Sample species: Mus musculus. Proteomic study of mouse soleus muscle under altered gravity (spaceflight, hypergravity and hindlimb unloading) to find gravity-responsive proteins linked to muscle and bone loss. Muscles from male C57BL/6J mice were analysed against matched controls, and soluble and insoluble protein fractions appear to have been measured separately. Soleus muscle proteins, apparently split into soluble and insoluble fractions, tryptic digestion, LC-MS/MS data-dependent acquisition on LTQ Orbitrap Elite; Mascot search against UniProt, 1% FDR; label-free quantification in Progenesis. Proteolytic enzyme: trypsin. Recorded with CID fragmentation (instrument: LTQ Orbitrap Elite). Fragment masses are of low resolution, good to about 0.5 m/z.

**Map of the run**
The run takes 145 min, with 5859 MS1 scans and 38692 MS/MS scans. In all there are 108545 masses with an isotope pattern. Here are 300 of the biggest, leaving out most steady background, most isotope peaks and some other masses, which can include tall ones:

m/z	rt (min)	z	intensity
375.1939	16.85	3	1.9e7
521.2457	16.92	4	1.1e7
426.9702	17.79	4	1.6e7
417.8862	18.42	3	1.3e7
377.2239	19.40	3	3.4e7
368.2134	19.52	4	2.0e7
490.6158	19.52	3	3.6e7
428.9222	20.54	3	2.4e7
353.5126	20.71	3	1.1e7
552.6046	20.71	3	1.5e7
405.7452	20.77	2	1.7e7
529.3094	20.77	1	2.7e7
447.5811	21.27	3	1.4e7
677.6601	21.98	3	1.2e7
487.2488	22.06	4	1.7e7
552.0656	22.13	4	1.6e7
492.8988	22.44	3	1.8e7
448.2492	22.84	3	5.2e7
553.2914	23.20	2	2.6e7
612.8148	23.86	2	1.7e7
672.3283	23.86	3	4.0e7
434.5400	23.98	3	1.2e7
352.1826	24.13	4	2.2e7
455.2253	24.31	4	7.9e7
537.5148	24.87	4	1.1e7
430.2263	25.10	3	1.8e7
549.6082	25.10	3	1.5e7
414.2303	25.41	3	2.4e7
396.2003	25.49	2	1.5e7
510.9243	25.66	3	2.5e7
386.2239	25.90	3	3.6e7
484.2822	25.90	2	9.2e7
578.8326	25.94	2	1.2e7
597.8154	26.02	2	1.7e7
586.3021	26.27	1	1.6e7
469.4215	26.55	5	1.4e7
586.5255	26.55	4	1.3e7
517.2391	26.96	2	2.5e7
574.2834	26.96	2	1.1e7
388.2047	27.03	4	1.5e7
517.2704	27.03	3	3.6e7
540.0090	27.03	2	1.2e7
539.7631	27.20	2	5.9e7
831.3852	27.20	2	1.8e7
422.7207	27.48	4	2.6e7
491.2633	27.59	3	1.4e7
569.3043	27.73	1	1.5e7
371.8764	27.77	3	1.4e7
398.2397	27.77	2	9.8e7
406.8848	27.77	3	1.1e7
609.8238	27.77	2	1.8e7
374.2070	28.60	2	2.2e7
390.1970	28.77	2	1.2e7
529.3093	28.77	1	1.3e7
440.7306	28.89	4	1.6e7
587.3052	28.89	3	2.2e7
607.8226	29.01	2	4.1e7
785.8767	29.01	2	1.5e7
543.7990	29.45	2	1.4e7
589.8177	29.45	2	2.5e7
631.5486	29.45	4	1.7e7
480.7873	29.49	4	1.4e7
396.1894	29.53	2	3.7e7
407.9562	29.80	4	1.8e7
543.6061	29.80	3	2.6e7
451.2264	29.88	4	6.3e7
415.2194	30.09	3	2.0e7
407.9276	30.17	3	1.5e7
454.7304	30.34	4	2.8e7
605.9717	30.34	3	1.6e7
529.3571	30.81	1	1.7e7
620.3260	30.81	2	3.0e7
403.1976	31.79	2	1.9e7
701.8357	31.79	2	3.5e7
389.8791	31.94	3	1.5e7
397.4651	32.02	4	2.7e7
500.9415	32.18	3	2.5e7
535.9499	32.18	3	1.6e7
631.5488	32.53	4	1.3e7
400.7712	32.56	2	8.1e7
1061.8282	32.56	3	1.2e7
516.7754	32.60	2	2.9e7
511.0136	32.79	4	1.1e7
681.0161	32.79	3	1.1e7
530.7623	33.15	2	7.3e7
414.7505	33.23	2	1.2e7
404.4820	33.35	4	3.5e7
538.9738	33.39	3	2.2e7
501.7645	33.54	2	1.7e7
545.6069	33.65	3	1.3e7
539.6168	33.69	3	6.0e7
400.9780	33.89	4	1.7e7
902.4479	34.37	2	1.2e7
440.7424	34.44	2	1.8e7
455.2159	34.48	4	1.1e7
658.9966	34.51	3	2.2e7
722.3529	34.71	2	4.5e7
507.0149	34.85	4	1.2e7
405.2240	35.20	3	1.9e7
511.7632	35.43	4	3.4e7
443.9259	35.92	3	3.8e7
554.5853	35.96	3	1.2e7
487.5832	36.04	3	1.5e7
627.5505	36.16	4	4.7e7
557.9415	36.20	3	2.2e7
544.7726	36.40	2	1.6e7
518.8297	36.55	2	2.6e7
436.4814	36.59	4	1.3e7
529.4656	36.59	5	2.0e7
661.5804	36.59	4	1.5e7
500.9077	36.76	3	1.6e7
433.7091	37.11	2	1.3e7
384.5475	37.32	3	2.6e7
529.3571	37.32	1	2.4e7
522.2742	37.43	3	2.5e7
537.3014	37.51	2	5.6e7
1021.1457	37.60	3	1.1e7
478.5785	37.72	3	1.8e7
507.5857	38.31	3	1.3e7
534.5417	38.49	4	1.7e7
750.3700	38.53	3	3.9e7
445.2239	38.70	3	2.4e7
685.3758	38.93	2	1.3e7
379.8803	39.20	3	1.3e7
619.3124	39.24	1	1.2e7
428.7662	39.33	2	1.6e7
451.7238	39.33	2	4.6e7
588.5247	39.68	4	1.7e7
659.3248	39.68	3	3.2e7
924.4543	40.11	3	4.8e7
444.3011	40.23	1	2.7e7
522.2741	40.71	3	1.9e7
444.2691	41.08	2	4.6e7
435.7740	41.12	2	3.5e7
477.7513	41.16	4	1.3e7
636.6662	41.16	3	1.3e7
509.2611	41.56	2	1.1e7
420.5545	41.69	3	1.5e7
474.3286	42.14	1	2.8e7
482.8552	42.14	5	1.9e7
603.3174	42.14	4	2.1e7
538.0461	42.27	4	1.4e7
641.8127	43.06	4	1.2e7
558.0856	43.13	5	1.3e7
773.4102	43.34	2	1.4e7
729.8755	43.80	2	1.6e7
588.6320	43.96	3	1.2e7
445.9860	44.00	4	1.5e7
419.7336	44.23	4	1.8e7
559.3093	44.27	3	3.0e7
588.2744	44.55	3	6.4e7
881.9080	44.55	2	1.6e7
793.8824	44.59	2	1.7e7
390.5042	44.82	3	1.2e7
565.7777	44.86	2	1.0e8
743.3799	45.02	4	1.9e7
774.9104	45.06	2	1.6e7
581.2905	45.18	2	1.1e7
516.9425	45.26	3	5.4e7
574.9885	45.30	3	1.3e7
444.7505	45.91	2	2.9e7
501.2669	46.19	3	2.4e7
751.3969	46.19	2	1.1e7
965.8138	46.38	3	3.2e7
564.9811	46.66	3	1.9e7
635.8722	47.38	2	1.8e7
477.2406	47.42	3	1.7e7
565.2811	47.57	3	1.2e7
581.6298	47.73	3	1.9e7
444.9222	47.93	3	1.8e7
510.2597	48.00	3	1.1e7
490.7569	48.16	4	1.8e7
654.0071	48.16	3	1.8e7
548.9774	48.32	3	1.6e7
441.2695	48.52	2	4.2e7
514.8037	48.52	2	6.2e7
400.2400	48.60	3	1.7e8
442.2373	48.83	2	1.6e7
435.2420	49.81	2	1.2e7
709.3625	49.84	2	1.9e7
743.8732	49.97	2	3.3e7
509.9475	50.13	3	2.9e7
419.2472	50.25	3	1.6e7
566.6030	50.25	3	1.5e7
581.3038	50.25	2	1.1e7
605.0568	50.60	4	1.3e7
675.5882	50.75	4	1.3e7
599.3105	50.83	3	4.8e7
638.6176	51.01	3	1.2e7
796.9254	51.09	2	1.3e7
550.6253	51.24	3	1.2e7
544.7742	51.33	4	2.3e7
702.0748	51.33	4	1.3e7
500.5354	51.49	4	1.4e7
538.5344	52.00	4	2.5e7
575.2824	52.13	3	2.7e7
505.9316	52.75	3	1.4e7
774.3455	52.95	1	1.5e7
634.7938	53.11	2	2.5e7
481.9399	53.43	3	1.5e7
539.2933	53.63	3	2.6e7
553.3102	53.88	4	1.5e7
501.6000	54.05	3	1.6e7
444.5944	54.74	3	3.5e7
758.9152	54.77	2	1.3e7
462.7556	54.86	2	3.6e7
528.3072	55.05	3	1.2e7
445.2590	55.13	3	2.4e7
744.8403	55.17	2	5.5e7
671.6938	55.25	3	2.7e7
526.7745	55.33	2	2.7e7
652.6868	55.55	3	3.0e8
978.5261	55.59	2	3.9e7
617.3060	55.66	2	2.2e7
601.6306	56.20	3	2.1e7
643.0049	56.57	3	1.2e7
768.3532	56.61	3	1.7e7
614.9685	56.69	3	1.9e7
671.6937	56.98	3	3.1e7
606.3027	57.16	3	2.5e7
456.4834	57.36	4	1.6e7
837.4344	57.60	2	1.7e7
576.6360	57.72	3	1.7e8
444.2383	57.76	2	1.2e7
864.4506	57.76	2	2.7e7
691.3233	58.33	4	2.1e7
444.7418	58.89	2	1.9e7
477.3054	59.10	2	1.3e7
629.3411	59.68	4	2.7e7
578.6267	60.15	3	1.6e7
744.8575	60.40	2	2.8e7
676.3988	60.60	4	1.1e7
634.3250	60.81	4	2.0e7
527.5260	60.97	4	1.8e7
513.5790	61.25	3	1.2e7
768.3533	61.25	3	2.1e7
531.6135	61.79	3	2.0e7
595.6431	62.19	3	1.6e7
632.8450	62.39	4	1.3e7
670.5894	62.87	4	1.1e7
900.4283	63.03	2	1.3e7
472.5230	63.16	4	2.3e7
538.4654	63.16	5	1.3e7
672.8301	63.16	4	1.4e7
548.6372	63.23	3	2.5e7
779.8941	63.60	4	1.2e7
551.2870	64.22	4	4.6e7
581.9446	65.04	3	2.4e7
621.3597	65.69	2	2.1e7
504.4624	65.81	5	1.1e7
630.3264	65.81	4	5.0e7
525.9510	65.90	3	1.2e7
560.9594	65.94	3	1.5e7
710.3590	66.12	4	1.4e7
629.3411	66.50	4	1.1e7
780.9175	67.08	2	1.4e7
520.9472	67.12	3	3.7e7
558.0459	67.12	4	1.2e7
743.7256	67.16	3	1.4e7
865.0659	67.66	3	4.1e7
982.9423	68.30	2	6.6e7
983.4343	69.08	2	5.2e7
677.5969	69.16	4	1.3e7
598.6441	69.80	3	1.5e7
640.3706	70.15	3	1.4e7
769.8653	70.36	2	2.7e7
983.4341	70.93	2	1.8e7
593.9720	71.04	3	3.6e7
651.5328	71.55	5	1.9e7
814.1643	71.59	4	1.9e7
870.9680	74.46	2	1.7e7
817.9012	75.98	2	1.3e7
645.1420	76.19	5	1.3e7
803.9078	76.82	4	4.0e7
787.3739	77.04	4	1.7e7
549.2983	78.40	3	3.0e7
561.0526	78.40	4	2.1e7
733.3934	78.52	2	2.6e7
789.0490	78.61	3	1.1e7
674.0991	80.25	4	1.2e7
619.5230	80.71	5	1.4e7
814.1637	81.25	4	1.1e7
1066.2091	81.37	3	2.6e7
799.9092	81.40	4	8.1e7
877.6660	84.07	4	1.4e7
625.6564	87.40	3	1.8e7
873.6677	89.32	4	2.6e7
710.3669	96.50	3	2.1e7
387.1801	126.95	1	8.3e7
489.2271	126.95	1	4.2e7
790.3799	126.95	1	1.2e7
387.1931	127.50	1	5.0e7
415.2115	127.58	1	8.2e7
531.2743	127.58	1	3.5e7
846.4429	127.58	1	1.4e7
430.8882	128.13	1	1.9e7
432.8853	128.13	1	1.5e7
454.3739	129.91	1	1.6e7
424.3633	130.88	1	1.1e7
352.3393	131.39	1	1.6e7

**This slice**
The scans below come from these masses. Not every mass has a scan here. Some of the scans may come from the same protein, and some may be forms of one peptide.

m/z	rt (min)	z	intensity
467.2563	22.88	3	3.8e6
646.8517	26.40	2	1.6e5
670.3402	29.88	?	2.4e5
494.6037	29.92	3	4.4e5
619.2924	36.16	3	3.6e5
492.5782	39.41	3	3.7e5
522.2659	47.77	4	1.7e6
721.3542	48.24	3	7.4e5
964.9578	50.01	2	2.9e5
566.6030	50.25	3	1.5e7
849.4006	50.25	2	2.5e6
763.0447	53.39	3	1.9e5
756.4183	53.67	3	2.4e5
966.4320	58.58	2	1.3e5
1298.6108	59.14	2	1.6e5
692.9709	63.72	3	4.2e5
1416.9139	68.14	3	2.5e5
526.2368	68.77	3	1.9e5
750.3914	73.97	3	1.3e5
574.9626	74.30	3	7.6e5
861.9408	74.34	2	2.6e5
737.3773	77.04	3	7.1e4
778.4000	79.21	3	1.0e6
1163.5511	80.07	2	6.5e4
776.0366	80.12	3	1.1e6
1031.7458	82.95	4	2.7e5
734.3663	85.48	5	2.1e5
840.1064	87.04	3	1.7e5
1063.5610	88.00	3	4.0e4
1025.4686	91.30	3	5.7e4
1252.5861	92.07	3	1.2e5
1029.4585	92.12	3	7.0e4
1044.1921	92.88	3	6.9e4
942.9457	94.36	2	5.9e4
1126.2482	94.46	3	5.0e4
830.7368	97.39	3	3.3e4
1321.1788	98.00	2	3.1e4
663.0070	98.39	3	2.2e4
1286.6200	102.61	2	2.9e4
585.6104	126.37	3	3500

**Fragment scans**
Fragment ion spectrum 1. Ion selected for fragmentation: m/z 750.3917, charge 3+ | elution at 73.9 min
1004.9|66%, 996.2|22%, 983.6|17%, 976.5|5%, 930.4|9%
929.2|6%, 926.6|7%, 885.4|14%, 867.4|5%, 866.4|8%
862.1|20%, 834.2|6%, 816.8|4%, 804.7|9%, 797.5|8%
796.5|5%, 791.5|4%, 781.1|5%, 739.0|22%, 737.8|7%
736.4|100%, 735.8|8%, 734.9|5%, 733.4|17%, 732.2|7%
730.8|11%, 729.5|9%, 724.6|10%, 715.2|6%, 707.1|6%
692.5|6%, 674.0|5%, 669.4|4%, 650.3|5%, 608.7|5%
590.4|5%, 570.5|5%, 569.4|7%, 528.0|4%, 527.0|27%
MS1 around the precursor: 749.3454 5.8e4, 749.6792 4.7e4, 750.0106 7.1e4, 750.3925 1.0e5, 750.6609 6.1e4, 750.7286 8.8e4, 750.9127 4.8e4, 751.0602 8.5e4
Possible peptides:
- LQGGK[Carbamyl]DFNMPLTISSLKDGGK [35%]
Fragment ions: y_8 791.5, y_14^2 730.8, y_15^2 804.7, y_16^2 862.1, y_19^2 1004.9, b_8-18 885.4

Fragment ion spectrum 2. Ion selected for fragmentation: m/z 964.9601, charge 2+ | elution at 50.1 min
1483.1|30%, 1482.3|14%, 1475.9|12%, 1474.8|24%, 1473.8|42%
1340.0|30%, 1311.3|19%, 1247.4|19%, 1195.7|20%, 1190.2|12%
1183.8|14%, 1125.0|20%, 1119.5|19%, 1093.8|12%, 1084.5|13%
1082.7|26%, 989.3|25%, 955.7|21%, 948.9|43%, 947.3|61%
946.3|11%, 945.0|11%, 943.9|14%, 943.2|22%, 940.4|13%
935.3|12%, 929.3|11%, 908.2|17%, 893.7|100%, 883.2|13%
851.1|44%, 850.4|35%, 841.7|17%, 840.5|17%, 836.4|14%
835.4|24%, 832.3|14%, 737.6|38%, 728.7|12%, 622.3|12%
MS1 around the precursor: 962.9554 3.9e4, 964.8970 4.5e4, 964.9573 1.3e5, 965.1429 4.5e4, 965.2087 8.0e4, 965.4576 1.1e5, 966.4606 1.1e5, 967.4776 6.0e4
Possible peptides:
- NN[Deamidated]PEPWNKLGPNEQYK [30%]
- NNPEPWNKLGPN[Deamidated]EQYK [10%]
- N[Deamidated]NPEPWNKLGPNEQYK [10%]
Too few site-determining ions to place the modification firmly.
Fragment ions, assuming the first: y_8 948.9, y_12 1473.8, y_12^2 737.6, y_14^2 850.4, y_15^2 908.2, y_7 or b_7-18 835.4, y_12+i 1474.8

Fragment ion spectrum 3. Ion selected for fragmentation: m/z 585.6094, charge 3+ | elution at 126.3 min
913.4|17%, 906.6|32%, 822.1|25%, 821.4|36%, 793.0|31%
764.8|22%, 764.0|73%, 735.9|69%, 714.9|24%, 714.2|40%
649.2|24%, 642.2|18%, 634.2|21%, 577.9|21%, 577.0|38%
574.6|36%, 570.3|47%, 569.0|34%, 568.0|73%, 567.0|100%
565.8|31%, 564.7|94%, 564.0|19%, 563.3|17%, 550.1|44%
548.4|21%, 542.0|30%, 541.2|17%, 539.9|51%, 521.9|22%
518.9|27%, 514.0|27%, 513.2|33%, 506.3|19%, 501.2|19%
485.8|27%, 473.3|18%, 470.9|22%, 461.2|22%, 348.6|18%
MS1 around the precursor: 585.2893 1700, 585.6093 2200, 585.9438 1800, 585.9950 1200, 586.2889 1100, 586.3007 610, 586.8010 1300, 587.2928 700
Possible peptides:
- IDVAEEEK[Carbamidomethyl]YDMEVK [30%]
- IDVAEEEKYDM[Carbamidomethyl]EVK [10%]
- IDVAEEE[Carbamidomethyl]KYDMEVK [10%]
- IDVAEEEKYD[Carbamidomethyl]MEVK [5%]
Too few site-determining ions to place the modification firmly.
Fragment ions, assuming the first: y_4 506.3, y_8^2 550.1, y_11^2 714.2, y_12^2 764.0, y_13^2 821.4

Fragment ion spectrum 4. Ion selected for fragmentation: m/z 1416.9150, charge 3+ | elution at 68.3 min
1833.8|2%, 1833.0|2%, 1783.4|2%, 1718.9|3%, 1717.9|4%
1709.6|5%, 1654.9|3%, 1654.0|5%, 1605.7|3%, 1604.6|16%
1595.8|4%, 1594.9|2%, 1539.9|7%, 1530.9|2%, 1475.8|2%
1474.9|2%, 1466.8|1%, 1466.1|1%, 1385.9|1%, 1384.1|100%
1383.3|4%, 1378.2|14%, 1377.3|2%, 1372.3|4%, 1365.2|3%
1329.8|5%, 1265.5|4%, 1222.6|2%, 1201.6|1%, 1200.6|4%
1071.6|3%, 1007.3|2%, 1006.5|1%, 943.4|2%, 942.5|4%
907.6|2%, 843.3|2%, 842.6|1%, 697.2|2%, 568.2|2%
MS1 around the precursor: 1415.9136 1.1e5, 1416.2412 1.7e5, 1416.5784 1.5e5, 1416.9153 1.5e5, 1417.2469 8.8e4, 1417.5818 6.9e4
Possible peptides:
- C[Carbamidomethyl]DDMMTC[Carbamidomethyl]YLFHMYVGVRAGGGIGDEIEDPAGDEYELY [30%]
- NVADNC[Carbamidomethyl]PRVPNFDQSDSDGDGVGDAC[Carbamidomethyl]DNC[Carbamidomethyl]PQKDNPDQR [25%]
Different peptides fit this precursor.
Fragment ions, assuming the first: b_27^2 1539.9, b_31^2 1709.6

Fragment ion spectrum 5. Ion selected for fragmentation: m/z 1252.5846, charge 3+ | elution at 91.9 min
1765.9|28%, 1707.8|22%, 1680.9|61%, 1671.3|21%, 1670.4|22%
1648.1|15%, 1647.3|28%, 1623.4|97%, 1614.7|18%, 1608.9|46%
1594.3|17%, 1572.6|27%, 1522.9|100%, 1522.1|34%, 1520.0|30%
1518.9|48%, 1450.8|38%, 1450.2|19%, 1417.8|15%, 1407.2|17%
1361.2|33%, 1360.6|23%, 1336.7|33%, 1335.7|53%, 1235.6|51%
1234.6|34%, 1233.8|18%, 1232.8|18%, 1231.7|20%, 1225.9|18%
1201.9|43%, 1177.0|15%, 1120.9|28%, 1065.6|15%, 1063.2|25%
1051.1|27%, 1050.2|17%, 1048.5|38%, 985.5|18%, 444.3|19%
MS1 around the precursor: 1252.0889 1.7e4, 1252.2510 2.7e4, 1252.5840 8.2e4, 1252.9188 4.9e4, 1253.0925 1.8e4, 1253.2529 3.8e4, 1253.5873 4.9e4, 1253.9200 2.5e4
Possible peptides:
- QPAVDGGSPILGYFIDKC[Carbamidomethyl]EVGTDTWSQC[Carbamidomethyl]NDTPVK picked at isotope +1 [75%]
Fragment ions: y_4 444.3, y_9 1048.5, y_10 1234.6, y_11 1335.7, y_12 1450.8, y_14 1608.9, y_15 1707.8, y_18^2 1063.2, y_20^2 1177.0, y_23^2 1360.6, y_26^2 1522.1, y_28^2 1594.3, b_23-18^2 1201.9, b_30-18^2 1647.3, y_19^2 or y_30^3 1120.9, y_11+i 1336.7

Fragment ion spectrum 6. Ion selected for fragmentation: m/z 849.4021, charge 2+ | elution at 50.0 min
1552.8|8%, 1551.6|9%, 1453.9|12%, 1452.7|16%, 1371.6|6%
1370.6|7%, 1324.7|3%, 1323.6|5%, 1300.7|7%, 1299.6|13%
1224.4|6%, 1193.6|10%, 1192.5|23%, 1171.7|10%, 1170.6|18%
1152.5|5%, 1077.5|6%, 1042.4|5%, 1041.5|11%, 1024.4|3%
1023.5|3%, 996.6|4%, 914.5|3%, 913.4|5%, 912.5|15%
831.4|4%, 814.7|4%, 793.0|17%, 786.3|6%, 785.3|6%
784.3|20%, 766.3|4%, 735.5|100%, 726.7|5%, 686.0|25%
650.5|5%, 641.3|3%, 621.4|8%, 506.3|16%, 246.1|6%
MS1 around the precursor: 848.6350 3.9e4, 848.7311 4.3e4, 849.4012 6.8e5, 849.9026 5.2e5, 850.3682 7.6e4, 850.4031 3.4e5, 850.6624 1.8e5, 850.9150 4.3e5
Possible peptides:
- IDVAEEEKYDMEVK [99%]
Fragment ions: y_2 246.1, y_4 506.3, y_5 621.4, y_6 784.3, y_7 912.5, y_8 1041.5, y_9 1170.6, y_10 1299.6, y_10^2 650.5, y_11 1370.6, y_11^2 686.0, y_12^2 735.5, y_13^2 793.0, b_7 786.3, b_9 1077.5, b_10 1192.5, b_11 1323.6, b_13 1551.6, y_6-18 766.3, y_8-18 1023.5, y_8-17 1024.4, y_9-18 1152.5, y_10-18^2 641.3, b_12 or y_12-17 1452.7, y_6+i 785.3, y_7+i 913.4, y_8+i 1042.4, y_9+i 1171.7, b_10+i 1193.6, y_10+i 1300.7, b_11+i 1324.7, y_11+i 1371.6, b_13+i 1552.8

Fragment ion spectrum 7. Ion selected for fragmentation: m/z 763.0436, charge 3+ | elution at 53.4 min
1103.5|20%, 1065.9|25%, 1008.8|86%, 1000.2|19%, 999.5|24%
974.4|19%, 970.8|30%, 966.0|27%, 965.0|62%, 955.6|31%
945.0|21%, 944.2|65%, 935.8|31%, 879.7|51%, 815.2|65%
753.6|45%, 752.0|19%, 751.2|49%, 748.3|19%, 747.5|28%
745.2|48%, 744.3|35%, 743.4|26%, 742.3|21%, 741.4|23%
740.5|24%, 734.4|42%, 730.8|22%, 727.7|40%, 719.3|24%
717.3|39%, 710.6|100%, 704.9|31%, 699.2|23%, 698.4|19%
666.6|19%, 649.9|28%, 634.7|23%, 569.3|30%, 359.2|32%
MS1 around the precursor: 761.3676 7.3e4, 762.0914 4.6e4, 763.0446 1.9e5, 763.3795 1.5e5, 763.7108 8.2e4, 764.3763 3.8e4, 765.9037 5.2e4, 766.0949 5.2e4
Possible peptides:
- SALEEEKRQLEQENEDLAR [99%]
Fragment ions: y_3 359.2, y_6 717.3, y_8 974.4, y_9 1103.5, y_12^2 751.2, y_13^2 815.2, y_14^2 879.7, y_15^2 944.2, y_16^2 1008.8, y_17^3 710.6, y_18^3 734.4, b_16^2 965.0, y_16-18^2 999.5, y_6-18 or b_18-18^3 699.2

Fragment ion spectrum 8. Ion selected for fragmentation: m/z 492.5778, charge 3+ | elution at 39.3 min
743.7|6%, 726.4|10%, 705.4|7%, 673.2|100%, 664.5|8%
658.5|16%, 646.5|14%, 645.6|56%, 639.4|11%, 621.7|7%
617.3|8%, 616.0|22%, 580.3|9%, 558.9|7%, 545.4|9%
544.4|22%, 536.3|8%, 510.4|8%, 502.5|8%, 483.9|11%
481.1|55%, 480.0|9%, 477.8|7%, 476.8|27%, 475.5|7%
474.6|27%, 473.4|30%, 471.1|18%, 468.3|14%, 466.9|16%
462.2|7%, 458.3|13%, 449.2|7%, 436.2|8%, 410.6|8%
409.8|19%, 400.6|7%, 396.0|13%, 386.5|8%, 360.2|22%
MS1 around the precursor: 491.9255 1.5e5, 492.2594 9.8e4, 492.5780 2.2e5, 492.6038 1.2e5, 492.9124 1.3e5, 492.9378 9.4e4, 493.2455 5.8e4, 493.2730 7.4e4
Possible peptides: no peptide assigned

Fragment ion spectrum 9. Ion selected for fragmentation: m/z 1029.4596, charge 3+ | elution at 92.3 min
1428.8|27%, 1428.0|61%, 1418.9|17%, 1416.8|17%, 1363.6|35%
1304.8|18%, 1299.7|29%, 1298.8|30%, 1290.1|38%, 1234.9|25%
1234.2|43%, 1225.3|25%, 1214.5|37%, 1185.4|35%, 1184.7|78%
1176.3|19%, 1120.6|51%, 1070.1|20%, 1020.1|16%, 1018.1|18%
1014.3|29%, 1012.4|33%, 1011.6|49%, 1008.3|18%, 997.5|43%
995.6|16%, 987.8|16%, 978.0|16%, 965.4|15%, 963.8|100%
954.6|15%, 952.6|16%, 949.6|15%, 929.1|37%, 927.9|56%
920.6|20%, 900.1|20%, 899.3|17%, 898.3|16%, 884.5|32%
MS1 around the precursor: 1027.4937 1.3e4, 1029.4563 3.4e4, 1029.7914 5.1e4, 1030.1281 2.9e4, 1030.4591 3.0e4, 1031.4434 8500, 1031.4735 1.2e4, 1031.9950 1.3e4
Possible peptides:
- MTEEEVETVLAGHEDSN[Deamidated]GC[Carbamidomethyl]INYEAFLK [95%]
Fragment ions: y_7 884.5, y_8 997.5, y_10 1214.5, y_12 1416.8, y_15^2 899.3, y_16^2 927.9, y_17^2 963.8, y_18^2 1020.1, y_21^2 1184.7, y_22^2 1234.2, y_23^2 1298.8, y_25^2 1428.0, b_18^2 965.4

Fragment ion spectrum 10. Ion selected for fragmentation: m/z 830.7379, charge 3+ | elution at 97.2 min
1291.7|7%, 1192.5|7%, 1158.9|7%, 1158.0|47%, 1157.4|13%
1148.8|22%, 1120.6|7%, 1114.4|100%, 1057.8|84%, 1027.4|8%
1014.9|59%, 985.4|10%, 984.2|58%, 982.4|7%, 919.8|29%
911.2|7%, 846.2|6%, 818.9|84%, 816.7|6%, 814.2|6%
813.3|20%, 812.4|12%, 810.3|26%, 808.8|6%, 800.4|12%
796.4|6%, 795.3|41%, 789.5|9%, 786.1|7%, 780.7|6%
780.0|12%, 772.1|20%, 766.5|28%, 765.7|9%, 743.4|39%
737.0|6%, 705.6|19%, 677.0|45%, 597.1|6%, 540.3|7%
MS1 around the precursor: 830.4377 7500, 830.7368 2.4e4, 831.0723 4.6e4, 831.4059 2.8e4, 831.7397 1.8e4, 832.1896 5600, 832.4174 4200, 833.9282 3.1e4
Possible peptides:
- MDLTAKELTEEKETAFEFLSSA [90%]
Fragment ions: y_7 800.4, y_14^2 795.3, b_7 789.5, b_14^2 810.3, b_15^2 846.2, b_16^2 919.8, b_17^2 984.2, b_18^2 1057.8, b_19^2 1114.4, b_19^3 743.4, b_20^2 1158.0, y_14-18^2 786.1, b_20-18^2 1148.8

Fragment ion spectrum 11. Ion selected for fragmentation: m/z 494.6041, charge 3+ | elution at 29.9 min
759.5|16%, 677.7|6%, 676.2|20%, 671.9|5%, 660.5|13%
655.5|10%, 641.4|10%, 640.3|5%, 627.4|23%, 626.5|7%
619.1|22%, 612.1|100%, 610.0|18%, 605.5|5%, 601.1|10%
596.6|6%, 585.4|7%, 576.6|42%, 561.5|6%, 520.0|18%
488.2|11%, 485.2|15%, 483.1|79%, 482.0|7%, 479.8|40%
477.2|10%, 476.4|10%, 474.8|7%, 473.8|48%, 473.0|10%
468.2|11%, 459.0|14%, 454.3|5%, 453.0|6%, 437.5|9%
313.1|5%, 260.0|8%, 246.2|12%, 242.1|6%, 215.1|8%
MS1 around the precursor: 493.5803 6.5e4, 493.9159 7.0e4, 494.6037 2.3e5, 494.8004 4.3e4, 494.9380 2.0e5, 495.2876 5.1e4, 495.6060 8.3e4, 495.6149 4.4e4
Possible peptides:
- [Carbamidomethyl]-DSALSTHKPIEVK [55%]
- D[Carbamidomethyl]SALSTHKPIEVK [35%]
Too few site-determining ions to place the modification firmly.
Fragment ions, assuming the first: y_2 246.2, y_4 488.2, y_5 585.4, y_8^2 476.4, y_9^2 520.0, y_10^2 576.6, y_11^2 612.1, y_12^2 655.5, y_12^3 437.5, b_2 260.0, b_11^2 619.1, b_2-18 242.1, b_3-18 313.1, b_11-18^2 610.0

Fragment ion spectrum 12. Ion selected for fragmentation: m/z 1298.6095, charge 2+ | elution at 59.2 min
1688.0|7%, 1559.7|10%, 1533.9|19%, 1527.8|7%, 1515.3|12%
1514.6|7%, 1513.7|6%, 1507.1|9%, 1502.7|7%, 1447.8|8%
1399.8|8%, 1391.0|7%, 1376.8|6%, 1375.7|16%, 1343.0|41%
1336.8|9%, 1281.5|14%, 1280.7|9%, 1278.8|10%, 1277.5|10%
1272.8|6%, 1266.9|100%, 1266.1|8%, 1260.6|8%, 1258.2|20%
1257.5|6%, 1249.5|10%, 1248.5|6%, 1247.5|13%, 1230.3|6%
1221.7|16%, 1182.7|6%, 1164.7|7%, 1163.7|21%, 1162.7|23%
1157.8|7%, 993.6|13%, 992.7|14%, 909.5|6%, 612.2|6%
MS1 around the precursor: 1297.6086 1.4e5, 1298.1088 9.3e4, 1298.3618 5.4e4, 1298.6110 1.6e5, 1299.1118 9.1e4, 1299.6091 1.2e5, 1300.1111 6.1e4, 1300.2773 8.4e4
Possible peptides:
- HQIQSYTC[Carbamidomethyl]EIDALKGTNDSLM[Oxidation]R [60%]
Fragment ions: y_8 909.5, y_11 1221.7, y_12 1336.8, y_21^2 1230.3, b_10 1260.6, b_11 1375.7, b_13 1559.7, b_14 1688.0, b_11+i 1376.8

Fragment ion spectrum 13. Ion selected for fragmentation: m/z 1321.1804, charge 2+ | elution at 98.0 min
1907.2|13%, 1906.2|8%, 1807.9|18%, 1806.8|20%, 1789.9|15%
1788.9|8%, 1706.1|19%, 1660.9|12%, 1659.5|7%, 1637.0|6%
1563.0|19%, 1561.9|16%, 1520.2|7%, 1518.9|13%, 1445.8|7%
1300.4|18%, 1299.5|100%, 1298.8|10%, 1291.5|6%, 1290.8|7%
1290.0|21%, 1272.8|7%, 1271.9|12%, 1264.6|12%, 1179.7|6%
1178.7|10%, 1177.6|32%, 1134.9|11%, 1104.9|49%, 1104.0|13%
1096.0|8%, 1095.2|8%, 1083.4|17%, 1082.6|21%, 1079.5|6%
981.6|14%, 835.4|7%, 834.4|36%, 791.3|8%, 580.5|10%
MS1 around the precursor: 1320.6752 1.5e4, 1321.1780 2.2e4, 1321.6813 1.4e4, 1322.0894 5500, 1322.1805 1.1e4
Possible peptides:
- TFGGAPGFSLGSPLSSPVFPRAGFGTK picked at isotope +2 [60%]
Fragment ions: y_6 580.5, y_22^2 1104.0, b_14 1290.0, b_19 1806.8, b_14-18 1271.9, b_19-18 1788.9, b_14-18+i 1272.8, b_14+i 1290.8, b_19+i 1807.9

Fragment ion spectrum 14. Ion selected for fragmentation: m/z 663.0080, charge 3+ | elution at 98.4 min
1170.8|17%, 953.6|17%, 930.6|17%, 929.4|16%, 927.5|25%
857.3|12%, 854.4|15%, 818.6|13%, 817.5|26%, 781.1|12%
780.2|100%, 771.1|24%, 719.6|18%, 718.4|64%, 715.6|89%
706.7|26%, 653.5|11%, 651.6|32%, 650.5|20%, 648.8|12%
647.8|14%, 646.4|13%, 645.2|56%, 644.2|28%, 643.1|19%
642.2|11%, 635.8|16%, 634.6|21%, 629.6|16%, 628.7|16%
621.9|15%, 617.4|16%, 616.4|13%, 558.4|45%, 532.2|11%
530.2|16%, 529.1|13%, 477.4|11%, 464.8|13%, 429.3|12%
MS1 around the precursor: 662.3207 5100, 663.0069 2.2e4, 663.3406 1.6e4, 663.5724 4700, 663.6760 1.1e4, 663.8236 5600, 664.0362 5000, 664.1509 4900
Possible peptides:
- MVVLEDELQNISPEELK picked at isotope +1 [30%]
- SGKKIHHYSMPWGSGVSK picked at isotope +1 [15%]
Different peptides fit this precursor.
Fragment ions, assuming the first: y_11^2 650.5, b_11^2 643.1, y_9^2 or b_9^2 529.1, b_8 or y_8 929.4

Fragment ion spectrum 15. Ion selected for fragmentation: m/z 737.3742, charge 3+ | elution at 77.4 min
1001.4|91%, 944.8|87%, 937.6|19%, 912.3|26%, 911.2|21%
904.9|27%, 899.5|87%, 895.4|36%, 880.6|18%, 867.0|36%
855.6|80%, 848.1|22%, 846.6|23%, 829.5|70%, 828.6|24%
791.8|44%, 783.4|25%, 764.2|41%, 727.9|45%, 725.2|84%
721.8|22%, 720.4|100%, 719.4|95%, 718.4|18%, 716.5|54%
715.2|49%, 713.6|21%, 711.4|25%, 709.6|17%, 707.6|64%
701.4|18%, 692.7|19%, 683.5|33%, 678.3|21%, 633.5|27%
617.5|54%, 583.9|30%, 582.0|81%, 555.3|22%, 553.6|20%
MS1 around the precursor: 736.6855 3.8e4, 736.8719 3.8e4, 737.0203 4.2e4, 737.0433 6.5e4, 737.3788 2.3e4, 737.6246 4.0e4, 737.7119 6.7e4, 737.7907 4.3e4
Possible peptides:
- AHLVFDFHQ[Deamidated]AVDGLQEVQR [40%]
- AHLVFDFHQAVDGLQEVQR picked at isotope +1 [10%]
Either deamidation, or the instrument picked a heavier isotope.
Fragment ions, assuming the first: y_7 829.5, y_8 944.8, y_15^2 895.4, b_6 683.5, b_16^2 904.9

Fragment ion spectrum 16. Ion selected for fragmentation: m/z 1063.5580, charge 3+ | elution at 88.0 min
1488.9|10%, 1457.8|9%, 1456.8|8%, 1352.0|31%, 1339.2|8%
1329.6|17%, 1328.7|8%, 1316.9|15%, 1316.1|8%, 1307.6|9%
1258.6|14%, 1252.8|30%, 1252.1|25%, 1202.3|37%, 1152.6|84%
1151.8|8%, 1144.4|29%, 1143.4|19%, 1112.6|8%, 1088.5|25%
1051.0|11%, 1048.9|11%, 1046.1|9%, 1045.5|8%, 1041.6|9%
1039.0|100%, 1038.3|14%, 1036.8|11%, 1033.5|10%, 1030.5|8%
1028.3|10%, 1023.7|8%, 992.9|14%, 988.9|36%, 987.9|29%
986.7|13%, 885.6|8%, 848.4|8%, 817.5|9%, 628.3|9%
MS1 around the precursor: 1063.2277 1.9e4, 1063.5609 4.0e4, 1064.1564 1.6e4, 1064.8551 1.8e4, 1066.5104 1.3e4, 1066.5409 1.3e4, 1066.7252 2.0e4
Possible peptides:
- IVSGEAQTVQVTPEN[Deamidated]LQDFVGKPVFTVER [30%]
- IVSGEAQTVQVTPENLQ[Deamidated]DFVGKPVFTVER [10%]
Too few site-determining ions to place the modification firmly.
Fragment ions, assuming the first: y_17^2 988.9, y_18^2 1039.0, y_19^2 1088.5, y_20^2 1152.6, y_21^2 1202.3, y_22^2 1252.8, y_23^2 1316.9, y_24^2 1352.0, y_27^2 1488.9, y_27^3 992.9, b_9 885.6, b_11 1112.6

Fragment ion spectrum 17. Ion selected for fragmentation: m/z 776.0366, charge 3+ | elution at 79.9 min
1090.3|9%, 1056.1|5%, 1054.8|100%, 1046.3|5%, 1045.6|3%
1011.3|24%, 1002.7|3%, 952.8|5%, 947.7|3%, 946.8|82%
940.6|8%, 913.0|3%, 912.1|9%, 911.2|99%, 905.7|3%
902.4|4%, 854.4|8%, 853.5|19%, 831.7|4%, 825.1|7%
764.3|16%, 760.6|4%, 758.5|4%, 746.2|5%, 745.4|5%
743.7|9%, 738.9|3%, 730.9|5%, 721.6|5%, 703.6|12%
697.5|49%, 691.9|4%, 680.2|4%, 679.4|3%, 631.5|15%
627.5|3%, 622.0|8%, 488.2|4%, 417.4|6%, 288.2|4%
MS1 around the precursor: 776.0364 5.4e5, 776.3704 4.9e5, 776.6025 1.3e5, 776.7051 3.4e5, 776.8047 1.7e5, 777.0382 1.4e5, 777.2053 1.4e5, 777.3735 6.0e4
Possible peptides:
- FASEAN[Deamidated]GYQDNIARLEEEIR [95%]
Fragment ions: y_10^2 622.0, y_11^2 679.4, y_12^2 743.7, y_13^2 825.1, y_14^2 853.5, y_15^2 911.2, y_16^2 946.8, y_16^3 631.5, y_18^2 1054.8, y_18^3 703.6, y_19^2 1090.3, b_13^2 691.9, y_18-18^2 1045.6, y_18-18^3 697.5, b_5-18 488.2, y_17^2 or b_18-18^2 1011.3

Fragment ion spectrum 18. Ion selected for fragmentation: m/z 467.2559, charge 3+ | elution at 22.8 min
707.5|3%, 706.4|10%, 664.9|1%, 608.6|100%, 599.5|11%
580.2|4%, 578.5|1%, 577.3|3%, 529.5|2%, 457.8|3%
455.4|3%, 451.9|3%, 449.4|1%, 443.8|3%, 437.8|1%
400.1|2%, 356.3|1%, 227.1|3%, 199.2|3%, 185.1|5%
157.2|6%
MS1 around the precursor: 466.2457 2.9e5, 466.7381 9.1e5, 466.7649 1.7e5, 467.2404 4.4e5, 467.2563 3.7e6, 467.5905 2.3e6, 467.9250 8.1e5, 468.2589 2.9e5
Possible peptides: no reliable match

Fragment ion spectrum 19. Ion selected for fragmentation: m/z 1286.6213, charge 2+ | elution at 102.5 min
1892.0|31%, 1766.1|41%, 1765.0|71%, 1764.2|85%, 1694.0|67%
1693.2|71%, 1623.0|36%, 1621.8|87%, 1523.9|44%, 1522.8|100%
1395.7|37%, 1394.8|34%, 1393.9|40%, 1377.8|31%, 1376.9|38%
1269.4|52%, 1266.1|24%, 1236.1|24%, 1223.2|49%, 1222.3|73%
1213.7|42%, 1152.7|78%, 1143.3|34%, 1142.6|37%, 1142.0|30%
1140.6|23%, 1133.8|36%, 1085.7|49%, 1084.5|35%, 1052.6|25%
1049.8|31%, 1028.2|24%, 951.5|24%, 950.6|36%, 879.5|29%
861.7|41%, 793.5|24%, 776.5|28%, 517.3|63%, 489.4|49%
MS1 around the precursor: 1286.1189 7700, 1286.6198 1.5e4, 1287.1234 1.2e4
Possible peptides:
- [Carbamyl]-MDDIYKAAVEQLTEEQKNEFK [80%]
Fragment ions: y_6 793.5, y_9 1152.7, y_10 1266.1, y_11 1393.9, y_12 1522.8, y_13 1621.8, y_14 1693.2, y_15 1764.2, y_16 1892.0, y_17^2 1028.2, b_20^2 1213.7, y_6-17 776.5, y_11+i 1394.8, y_12+i 1523.9, y_13+i 1623.0, y_14+i 1694.0, y_15+i 1765.0

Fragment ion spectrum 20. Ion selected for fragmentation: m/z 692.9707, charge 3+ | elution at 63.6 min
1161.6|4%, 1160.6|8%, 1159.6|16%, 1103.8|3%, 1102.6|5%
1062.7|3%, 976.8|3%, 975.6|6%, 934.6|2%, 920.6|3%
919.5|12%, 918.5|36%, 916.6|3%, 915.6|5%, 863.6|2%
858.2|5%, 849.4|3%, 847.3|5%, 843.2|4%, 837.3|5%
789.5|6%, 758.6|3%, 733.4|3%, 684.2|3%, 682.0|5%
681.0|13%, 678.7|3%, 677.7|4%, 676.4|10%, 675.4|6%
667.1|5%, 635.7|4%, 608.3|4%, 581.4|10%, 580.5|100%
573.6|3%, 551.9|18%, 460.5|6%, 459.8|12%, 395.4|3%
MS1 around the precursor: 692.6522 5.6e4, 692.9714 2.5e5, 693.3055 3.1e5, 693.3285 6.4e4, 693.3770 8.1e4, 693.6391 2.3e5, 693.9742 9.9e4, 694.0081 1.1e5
Possible peptides: unknown

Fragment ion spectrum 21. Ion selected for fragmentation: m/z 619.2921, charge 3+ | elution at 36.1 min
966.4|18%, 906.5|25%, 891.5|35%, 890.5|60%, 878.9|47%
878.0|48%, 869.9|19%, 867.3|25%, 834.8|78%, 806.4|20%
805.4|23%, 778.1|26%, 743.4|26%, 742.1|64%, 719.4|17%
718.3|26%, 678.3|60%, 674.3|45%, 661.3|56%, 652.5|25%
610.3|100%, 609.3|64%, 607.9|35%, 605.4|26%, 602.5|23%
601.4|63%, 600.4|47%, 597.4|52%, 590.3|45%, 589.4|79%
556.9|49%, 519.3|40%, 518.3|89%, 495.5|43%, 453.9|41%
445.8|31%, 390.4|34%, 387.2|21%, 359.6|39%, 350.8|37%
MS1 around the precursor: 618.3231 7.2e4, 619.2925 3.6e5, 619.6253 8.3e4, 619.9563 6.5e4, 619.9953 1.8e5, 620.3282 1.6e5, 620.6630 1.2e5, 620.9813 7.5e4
Possible peptides:
- AESEEMETSQAGSKDKK picked at isotope +1 [40%]
Fragment ions: y_3 390.4, y_4 518.3, y_5 605.4, y_10^3 350.8, b_11^2 597.4, y_4+i 519.3

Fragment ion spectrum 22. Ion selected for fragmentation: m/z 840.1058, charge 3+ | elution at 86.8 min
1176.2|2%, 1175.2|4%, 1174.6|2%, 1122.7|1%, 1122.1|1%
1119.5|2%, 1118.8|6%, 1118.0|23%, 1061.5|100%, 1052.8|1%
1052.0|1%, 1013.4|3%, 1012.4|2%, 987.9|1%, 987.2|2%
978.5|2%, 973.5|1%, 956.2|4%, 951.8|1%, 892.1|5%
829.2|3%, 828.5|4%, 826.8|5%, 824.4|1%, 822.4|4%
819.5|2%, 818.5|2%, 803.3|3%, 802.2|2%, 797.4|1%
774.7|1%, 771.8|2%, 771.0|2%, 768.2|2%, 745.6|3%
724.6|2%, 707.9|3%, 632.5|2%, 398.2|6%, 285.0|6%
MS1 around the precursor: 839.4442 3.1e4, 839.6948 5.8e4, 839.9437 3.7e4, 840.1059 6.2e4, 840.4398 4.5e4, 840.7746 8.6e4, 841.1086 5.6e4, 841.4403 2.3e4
Possible peptides:
- [Carbamidomethyl]-INLPIQTFSALNFRETSPEQR [85%]
Fragment ions: y_15^2 892.1, y_16^2 956.2, y_18^3 707.9, y_19^2 1118.0, y_19^3 745.6, y_20^2 1174.6, b_3 398.2

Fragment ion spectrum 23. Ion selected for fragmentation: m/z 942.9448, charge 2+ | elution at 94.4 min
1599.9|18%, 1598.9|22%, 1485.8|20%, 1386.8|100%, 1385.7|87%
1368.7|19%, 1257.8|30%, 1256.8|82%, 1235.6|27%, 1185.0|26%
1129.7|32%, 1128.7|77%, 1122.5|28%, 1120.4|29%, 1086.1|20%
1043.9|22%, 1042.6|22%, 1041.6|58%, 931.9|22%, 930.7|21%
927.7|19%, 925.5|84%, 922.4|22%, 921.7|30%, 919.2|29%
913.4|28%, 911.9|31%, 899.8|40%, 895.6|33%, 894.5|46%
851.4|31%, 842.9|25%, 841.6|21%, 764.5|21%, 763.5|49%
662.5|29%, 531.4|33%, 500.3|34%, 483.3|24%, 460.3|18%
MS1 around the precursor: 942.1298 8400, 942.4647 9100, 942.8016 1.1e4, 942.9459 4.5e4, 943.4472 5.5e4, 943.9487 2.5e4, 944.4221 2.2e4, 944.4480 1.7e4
Possible peptides:
- NATNVEQSFMTMAAEIK [99%]
Fragment ions: y_4 460.3, y_5 531.4, y_6 662.5, y_7 763.5, y_8 894.5, y_9 1041.6, y_10 1128.7, y_11 1256.8, y_12 1385.7, y_14 1598.9, b_5 500.3, b_10 1122.5, y_12-17 1368.7, y_15-18^2 841.6, b_5-17 483.3, y_7+i 764.5, y_8+i 895.6, y_9+i 1042.6, y_10+i 1129.7, y_11+i 1257.8, y_14+i 1599.9

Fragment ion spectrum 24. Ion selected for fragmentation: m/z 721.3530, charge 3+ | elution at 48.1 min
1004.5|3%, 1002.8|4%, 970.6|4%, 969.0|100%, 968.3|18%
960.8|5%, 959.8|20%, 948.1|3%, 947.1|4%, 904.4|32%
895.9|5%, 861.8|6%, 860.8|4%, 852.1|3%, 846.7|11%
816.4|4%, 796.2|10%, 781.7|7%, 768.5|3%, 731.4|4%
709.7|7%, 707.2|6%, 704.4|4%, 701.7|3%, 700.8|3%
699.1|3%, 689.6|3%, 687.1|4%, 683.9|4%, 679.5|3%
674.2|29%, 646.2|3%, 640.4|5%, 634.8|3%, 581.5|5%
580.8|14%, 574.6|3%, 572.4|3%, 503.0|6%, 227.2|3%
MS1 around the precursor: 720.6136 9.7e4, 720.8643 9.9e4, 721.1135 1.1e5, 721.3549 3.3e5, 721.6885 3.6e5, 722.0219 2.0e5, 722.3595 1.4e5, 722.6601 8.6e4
Possible peptides:
- LIEDTEDWRPRTGTTQ[Deamidated]SR [55%]
- LIEDTEDWRPR[Deamidated]TGTTQSR [25%]
- LIEDTEDWR[Deamidated]PRTGTTQSR [5%]
Too few site-determining ions to place the modification firmly.
Fragment ions, assuming the first: y_9 1004.5, y_9^2 503.0, y_10^2 580.8, y_11^2 674.2, y_12^2 731.4, y_13^2 796.2, y_14^2 846.7, y_15^2 904.4, y_16^2 968.3, b_2 227.2, b_7 816.4, y_16-18^2 or y_16-17^2 959.8

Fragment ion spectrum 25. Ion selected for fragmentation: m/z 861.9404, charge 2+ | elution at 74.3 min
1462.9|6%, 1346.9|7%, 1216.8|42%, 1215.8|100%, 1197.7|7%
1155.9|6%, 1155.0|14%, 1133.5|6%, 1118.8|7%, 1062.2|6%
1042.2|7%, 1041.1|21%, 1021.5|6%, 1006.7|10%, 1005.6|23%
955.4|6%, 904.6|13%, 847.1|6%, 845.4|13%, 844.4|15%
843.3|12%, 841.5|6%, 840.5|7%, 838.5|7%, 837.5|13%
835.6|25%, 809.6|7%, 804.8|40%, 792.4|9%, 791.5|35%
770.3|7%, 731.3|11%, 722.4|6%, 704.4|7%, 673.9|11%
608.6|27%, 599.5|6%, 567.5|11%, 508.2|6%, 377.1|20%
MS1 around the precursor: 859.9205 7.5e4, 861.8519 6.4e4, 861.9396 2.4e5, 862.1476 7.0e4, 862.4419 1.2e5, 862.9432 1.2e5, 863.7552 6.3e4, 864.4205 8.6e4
Possible peptides:
- DFNMPLTISSLKDGGK [99%]
Fragment ions: y_7 704.4, y_8 791.5, y_9 904.6, y_10 1005.6, y_11 1118.8, y_12 1215.8, y_12^2 608.6, y_13 1346.9, y_13^2 673.9, y_14^2 731.3, y_15^2 804.8, b_3 377.1, b_4 508.2, b_13 1462.9, y_12-18 1197.7, y_8+i 792.4, y_10+i 1006.7, y_12+i 1216.8

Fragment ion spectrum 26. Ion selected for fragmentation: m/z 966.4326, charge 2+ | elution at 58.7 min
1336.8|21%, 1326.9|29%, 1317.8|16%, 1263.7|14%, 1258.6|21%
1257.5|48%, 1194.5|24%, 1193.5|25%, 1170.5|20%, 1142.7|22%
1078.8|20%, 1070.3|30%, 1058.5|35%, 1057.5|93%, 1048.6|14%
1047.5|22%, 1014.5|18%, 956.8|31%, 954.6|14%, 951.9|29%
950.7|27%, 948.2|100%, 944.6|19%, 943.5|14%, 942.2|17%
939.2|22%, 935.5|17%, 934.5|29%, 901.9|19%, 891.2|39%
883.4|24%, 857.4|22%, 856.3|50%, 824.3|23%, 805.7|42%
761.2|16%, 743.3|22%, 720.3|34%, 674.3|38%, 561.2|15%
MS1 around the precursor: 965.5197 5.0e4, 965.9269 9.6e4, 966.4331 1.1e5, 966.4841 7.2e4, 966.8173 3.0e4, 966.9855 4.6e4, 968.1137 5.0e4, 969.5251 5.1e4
Possible peptides:
- [Carbamyl]-STNTDLSLSSYDEGQGSK [25%]
Fragment ions: y_7 720.3, y_8 883.4, y_10 1057.5, y_11 1170.5, y_12 1257.5, y_14^2 743.3, b_9-18 944.6, y_10+i 1058.5, y_12+i 1258.6

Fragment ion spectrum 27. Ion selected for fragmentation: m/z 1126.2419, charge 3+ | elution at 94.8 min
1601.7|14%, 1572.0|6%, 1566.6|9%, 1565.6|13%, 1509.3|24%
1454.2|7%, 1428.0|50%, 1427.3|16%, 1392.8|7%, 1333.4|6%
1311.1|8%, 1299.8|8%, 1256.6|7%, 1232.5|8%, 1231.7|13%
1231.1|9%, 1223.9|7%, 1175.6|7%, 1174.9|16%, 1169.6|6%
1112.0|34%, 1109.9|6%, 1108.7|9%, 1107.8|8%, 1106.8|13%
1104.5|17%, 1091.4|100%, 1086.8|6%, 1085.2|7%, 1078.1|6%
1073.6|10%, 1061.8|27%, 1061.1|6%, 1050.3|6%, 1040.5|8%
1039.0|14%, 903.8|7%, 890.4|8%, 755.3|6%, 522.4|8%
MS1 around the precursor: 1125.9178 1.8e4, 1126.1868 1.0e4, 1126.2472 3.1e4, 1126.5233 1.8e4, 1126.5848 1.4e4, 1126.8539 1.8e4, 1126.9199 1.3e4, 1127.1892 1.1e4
Possible peptides:
- [Carbamyl]-AALSAGKVPPETIDSVIVGNVM[Oxidation]QSSSDAAYLAR [30%]
Fragment ions: y_4 522.4, y_10 1040.5, y_20^2 1050.3, y_21^2 1106.8, b_23^2 1169.6, b_25^2 1256.6, b_26^2 1299.8, b_28^2 1392.8, b_29^2 1428.0, b_32^2 1601.7, y_17-18^2 890.4

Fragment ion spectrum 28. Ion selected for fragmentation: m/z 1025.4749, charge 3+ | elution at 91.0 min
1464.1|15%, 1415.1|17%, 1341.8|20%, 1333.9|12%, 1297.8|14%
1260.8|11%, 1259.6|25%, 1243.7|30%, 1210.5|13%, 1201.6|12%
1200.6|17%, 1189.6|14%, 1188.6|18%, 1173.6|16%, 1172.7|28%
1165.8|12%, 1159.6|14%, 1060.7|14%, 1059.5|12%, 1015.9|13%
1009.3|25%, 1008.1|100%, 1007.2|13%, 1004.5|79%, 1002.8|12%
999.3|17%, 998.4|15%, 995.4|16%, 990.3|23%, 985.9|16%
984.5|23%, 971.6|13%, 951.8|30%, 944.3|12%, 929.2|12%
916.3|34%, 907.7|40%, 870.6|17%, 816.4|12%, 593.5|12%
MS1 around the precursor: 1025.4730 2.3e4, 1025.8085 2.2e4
Possible peptides:
- MKEEEVEALLAGQEDSN[Deamidated]GC[Carbamidomethyl]INYEAFVK [45%]
- MKEEEVEALLAGQEDSNGC[Carbamidomethyl]INYEAFVK picked at isotope +1 [30%]
- MKEEEVEALLAGQEDSNGC[Carbamidomethyl]IN[Deamidated]YEAFVK [10%]
Fragment ions, assuming the first: y_5 593.5, y_7 870.6, y_10 1200.6, y_16^2 916.3, y_18^2 1008.1, b_9 1059.5, b_10 1172.7, b_11 1243.7, b_24^2 1341.8, b_25^2 1415.1, y_16-18^2 907.7, b_17-18^2 929.2, b_10+i 1173.6, y_10+i 1201.6

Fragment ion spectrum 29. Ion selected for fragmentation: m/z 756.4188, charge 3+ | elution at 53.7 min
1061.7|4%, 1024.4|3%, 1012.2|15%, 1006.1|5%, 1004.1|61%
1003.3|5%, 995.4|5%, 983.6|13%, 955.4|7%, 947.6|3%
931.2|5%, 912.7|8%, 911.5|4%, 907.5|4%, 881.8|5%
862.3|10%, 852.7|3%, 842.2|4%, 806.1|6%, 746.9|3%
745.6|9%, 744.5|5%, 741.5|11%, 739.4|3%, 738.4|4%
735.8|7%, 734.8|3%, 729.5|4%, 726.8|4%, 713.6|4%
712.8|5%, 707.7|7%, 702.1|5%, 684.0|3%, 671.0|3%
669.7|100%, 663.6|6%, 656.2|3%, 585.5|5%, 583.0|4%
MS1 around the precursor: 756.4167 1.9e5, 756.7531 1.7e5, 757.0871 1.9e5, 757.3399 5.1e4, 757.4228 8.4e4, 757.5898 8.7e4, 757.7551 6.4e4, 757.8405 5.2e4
Possible peptides:
- FNPSVLKDSALSTH[Carbamidomethyl]KPIEVK [25%]
- FNPSVLKDSALSTHK[Carbamidomethyl]PIEVK [10%]
Too few site-determining ions to place the modification firmly.
Fragment ions, assuming the first: y_5 585.5, y_7 907.5, y_12^2 684.0, y_13^2 741.5, y_15^2 862.3, y_18^3 669.7

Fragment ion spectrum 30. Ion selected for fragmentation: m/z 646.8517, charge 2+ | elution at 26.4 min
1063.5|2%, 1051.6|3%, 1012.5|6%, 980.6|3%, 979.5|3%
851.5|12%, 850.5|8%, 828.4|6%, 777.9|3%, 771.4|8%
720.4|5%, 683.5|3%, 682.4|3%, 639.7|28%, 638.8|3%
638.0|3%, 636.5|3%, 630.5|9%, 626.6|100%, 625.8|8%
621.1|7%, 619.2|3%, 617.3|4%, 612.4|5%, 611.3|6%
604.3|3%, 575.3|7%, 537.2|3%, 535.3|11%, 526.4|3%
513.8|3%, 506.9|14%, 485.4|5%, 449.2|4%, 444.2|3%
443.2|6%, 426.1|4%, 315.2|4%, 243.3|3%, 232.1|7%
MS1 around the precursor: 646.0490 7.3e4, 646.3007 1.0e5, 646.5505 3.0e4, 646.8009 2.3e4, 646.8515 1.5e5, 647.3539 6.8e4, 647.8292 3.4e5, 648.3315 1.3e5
Possible peptides:
- [Carbamyl]-AKAEPAAPQAPAK [35%]
Fragment ions: y_3 315.2, y_9 850.5, y_10 979.5, b_4 443.2, b_4-17 426.1

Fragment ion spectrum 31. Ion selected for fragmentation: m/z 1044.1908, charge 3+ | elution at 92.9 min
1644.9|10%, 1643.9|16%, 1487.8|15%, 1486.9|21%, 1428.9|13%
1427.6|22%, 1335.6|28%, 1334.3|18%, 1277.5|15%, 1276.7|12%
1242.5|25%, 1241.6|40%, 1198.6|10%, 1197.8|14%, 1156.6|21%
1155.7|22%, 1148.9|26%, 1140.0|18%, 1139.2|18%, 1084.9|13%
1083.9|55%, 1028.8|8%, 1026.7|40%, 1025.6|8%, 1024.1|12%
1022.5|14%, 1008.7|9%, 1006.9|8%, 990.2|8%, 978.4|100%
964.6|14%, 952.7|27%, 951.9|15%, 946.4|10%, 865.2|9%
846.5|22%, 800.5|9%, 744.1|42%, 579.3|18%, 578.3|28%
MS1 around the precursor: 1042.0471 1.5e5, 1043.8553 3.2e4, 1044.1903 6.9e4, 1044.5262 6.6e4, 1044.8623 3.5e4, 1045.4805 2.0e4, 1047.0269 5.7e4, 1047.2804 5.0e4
Possible peptides:
- YLWDASVEPDPEKIPSFPPDLGFPERK picked at isotope +1 [50%]
- YLWDASVEPDPEKIPSFPPDLGFPER[Deamidated]K [5%]
Either deamidation, or the instrument picked a heavier isotope.
Fragment ions, assuming the first: y_7 846.5, y_10 1155.7, y_13 1486.9, y_13^2 744.1, y_14^2 800.5, y_19^2 1083.9, y_21^2 1197.8, y_22^2 1241.6, y_23^2 1276.7, y_24^2 1334.3, y_25^2 1427.6, y_25^3 951.9, b_4 578.3, b_8 964.6, b_14 1643.9, y_20-18^2 1139.2, y_13+i 1487.8, b_14+i 1644.9

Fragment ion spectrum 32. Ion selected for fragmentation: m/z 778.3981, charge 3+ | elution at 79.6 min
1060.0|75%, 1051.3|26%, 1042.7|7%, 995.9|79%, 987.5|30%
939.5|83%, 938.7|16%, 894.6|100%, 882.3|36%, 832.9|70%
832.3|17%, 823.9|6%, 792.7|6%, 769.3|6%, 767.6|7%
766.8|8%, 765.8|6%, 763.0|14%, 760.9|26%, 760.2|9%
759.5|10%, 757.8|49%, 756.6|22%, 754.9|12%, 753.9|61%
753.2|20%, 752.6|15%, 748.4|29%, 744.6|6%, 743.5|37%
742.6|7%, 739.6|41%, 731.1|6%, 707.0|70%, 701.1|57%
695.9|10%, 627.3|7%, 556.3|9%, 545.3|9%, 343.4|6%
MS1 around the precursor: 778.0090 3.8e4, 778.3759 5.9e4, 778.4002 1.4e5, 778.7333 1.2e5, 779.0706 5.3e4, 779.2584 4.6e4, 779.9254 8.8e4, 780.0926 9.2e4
Possible peptides:
- TIQLNVC[Carbamidomethyl]N[Deamidated]SEEVEKAVETIR [35%]
- TIQLN[Deamidated]VC[Carbamidomethyl]NSEEVEKAVETIR [20%]
- TIQLNVC[Carbamidomethyl]NSEEVEKAVETIR picked at isotope +1 [10%]
Fragment ions, assuming the first: y_13^2 753.2, y_14^2 832.9, y_15^2 882.3, y_16^2 939.5, y_17^2 995.9, y_18^2 1060.0, y_18^3 707.0, b_3 343.4, b_13^2 759.5

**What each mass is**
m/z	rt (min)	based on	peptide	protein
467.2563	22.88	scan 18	unknown	-
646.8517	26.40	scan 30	[Carbamyl]-AKAEPAAPQAPAK (only a guess)	Myl6b, if the peptide is right
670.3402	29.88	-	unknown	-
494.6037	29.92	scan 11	[Carbamidomethyl]-DSALSTHKPIEVK (site uncertain)	Ldb3 (or a close relative)
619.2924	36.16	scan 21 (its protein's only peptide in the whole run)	AESEEMETSQAGSKDKK picked at isotope +1 (only a guess)	Hspa4, if the peptide is right (rests on one peptide)
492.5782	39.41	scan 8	unknown	-
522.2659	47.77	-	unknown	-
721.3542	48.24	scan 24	LIEDTEDWRPRTGTTQ[Deamidated]SR (site uncertain)	Pdlim5
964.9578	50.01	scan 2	NN[Deamidated]PEPWNKLGPNEQYK (only a guess)	Ndufa4, if the peptide is right
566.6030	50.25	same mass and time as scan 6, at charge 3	IDVAEEEKYDMEVK	Tnni2
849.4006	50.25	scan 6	IDVAEEEKYDMEVK	Tnni2
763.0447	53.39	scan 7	SALEEEKRQLEQENEDLAR	Myoc
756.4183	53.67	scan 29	FNPSVLKDSALSTH[Carbamidomethyl]KPIEVK (only a guess)	Ldb3 (or a close relative), if the peptide is right
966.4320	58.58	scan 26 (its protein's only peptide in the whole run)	[Carbamyl]-STNTDLSLSSYDEGQGSK (only a guess)	Higd1a, if the peptide is right (rests on one peptide)
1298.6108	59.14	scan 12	HQIQSYTC[Carbamidomethyl]EIDALKGTNDSLM[Oxidation]R (uncertain)	Des, if the peptide is right
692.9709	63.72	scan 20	unknown	-
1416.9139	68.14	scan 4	C[Carbamidomethyl]DDMMTC[Carbamidomethyl]YLFHMYVGVRAGGGIGDEIEDPAGDEYELY (only a guess)	Ryr1, if the peptide is right
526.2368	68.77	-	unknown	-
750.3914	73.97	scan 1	LQGGK[Carbamyl]DFNMPLTISSLKDGGK (only a guess)	Pdlim5, if the peptide is right
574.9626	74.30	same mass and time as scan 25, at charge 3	DFNMPLTISSLKDGGK	Pdlim5
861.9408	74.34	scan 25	DFNMPLTISSLKDGGK	Pdlim5
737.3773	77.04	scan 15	AHLVFDFHQ[Deamidated]AVDGLQEVQR (only a guess)	Adss1, if the peptide is right
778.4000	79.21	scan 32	TIQLNVC[Carbamidomethyl]N[Deamidated]SEEVEKAVETIR (only a guess)	Bdh1, if the peptide is right
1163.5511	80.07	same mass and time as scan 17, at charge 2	FASEAN[Deamidated]GYQDNIARLEEEIR	Des
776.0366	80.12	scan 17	FASEAN[Deamidated]GYQDNIARLEEEIR	Des
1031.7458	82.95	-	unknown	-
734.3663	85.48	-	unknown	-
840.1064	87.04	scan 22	[Carbamidomethyl]-INLPIQTFSALNFRETSPEQR	Des
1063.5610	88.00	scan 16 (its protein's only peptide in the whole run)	IVSGEAQTVQVTPEN[Deamidated]LQDFVGKPVFTVER (only a guess)	Lonp1, if the peptide is right (rests on one peptide)
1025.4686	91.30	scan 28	MKEEEVEALLAGQEDSN[Deamidated]GC[Carbamidomethyl]INYEAFVK (modification uncertain)	Myl1
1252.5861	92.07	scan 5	QPAVDGGSPILGYFIDKC[Carbamidomethyl]EVGTDTWSQC[Carbamidomethyl]NDTPVK picked at isotope +1 (uncertain)	Myom1, if the peptide is right
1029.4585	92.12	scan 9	MTEEEVETVLAGHEDSN[Deamidated]GC[Carbamidomethyl]INYEAFLK	Myl6b
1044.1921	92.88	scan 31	YLWDASVEPDPEKIPSFPPDLGFPERK picked at isotope +1 (only a guess)	Ndufb7, if the peptide is right
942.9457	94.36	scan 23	NATNVEQSFMTMAAEIK	Rab1a
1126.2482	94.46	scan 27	[Carbamyl]-AALSAGKVPPETIDSVIVGNVM[Oxidation]QSSSDAAYLAR (only a guess)	Acaa2, if the peptide is right
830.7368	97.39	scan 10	MDLTAKELTEEKETAFEFLSSA	Mdh1
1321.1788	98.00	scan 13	TFGGAPGFSLGSPLSSPVFPRAGFGTK picked at isotope +2 (uncertain)	Des, if the peptide is right
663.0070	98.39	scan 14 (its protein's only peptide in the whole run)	MVVLEDELQNISPEELK picked at isotope +1 (only a guess)	Gmfg, if the peptide is right (rests on one peptide)
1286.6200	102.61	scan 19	[Carbamyl]-MDDIYKAAVEQLTEEQKNEFK (uncertain)	Tnnc1, if the peptide is right
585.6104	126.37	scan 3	IDVAEEEK[Carbamidomethyl]YDMEVK (only a guess)	Tnni2, if the peptide is right

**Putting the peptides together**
- Scans 17 and 22: 2 peptides of Desmin (Des, P31001). These scans cover residues 355-374 and 415-435 of its 469 residues. Scans 12 and 13 may belong here too.
- Scans 24 and 25: 2 peptides of PDZ and LIM domain 5 (Pdlim5, Q9CRA2). These scans cover residues 23-38 and 141-158 of its 214 residues. Scan 1 may belong here too.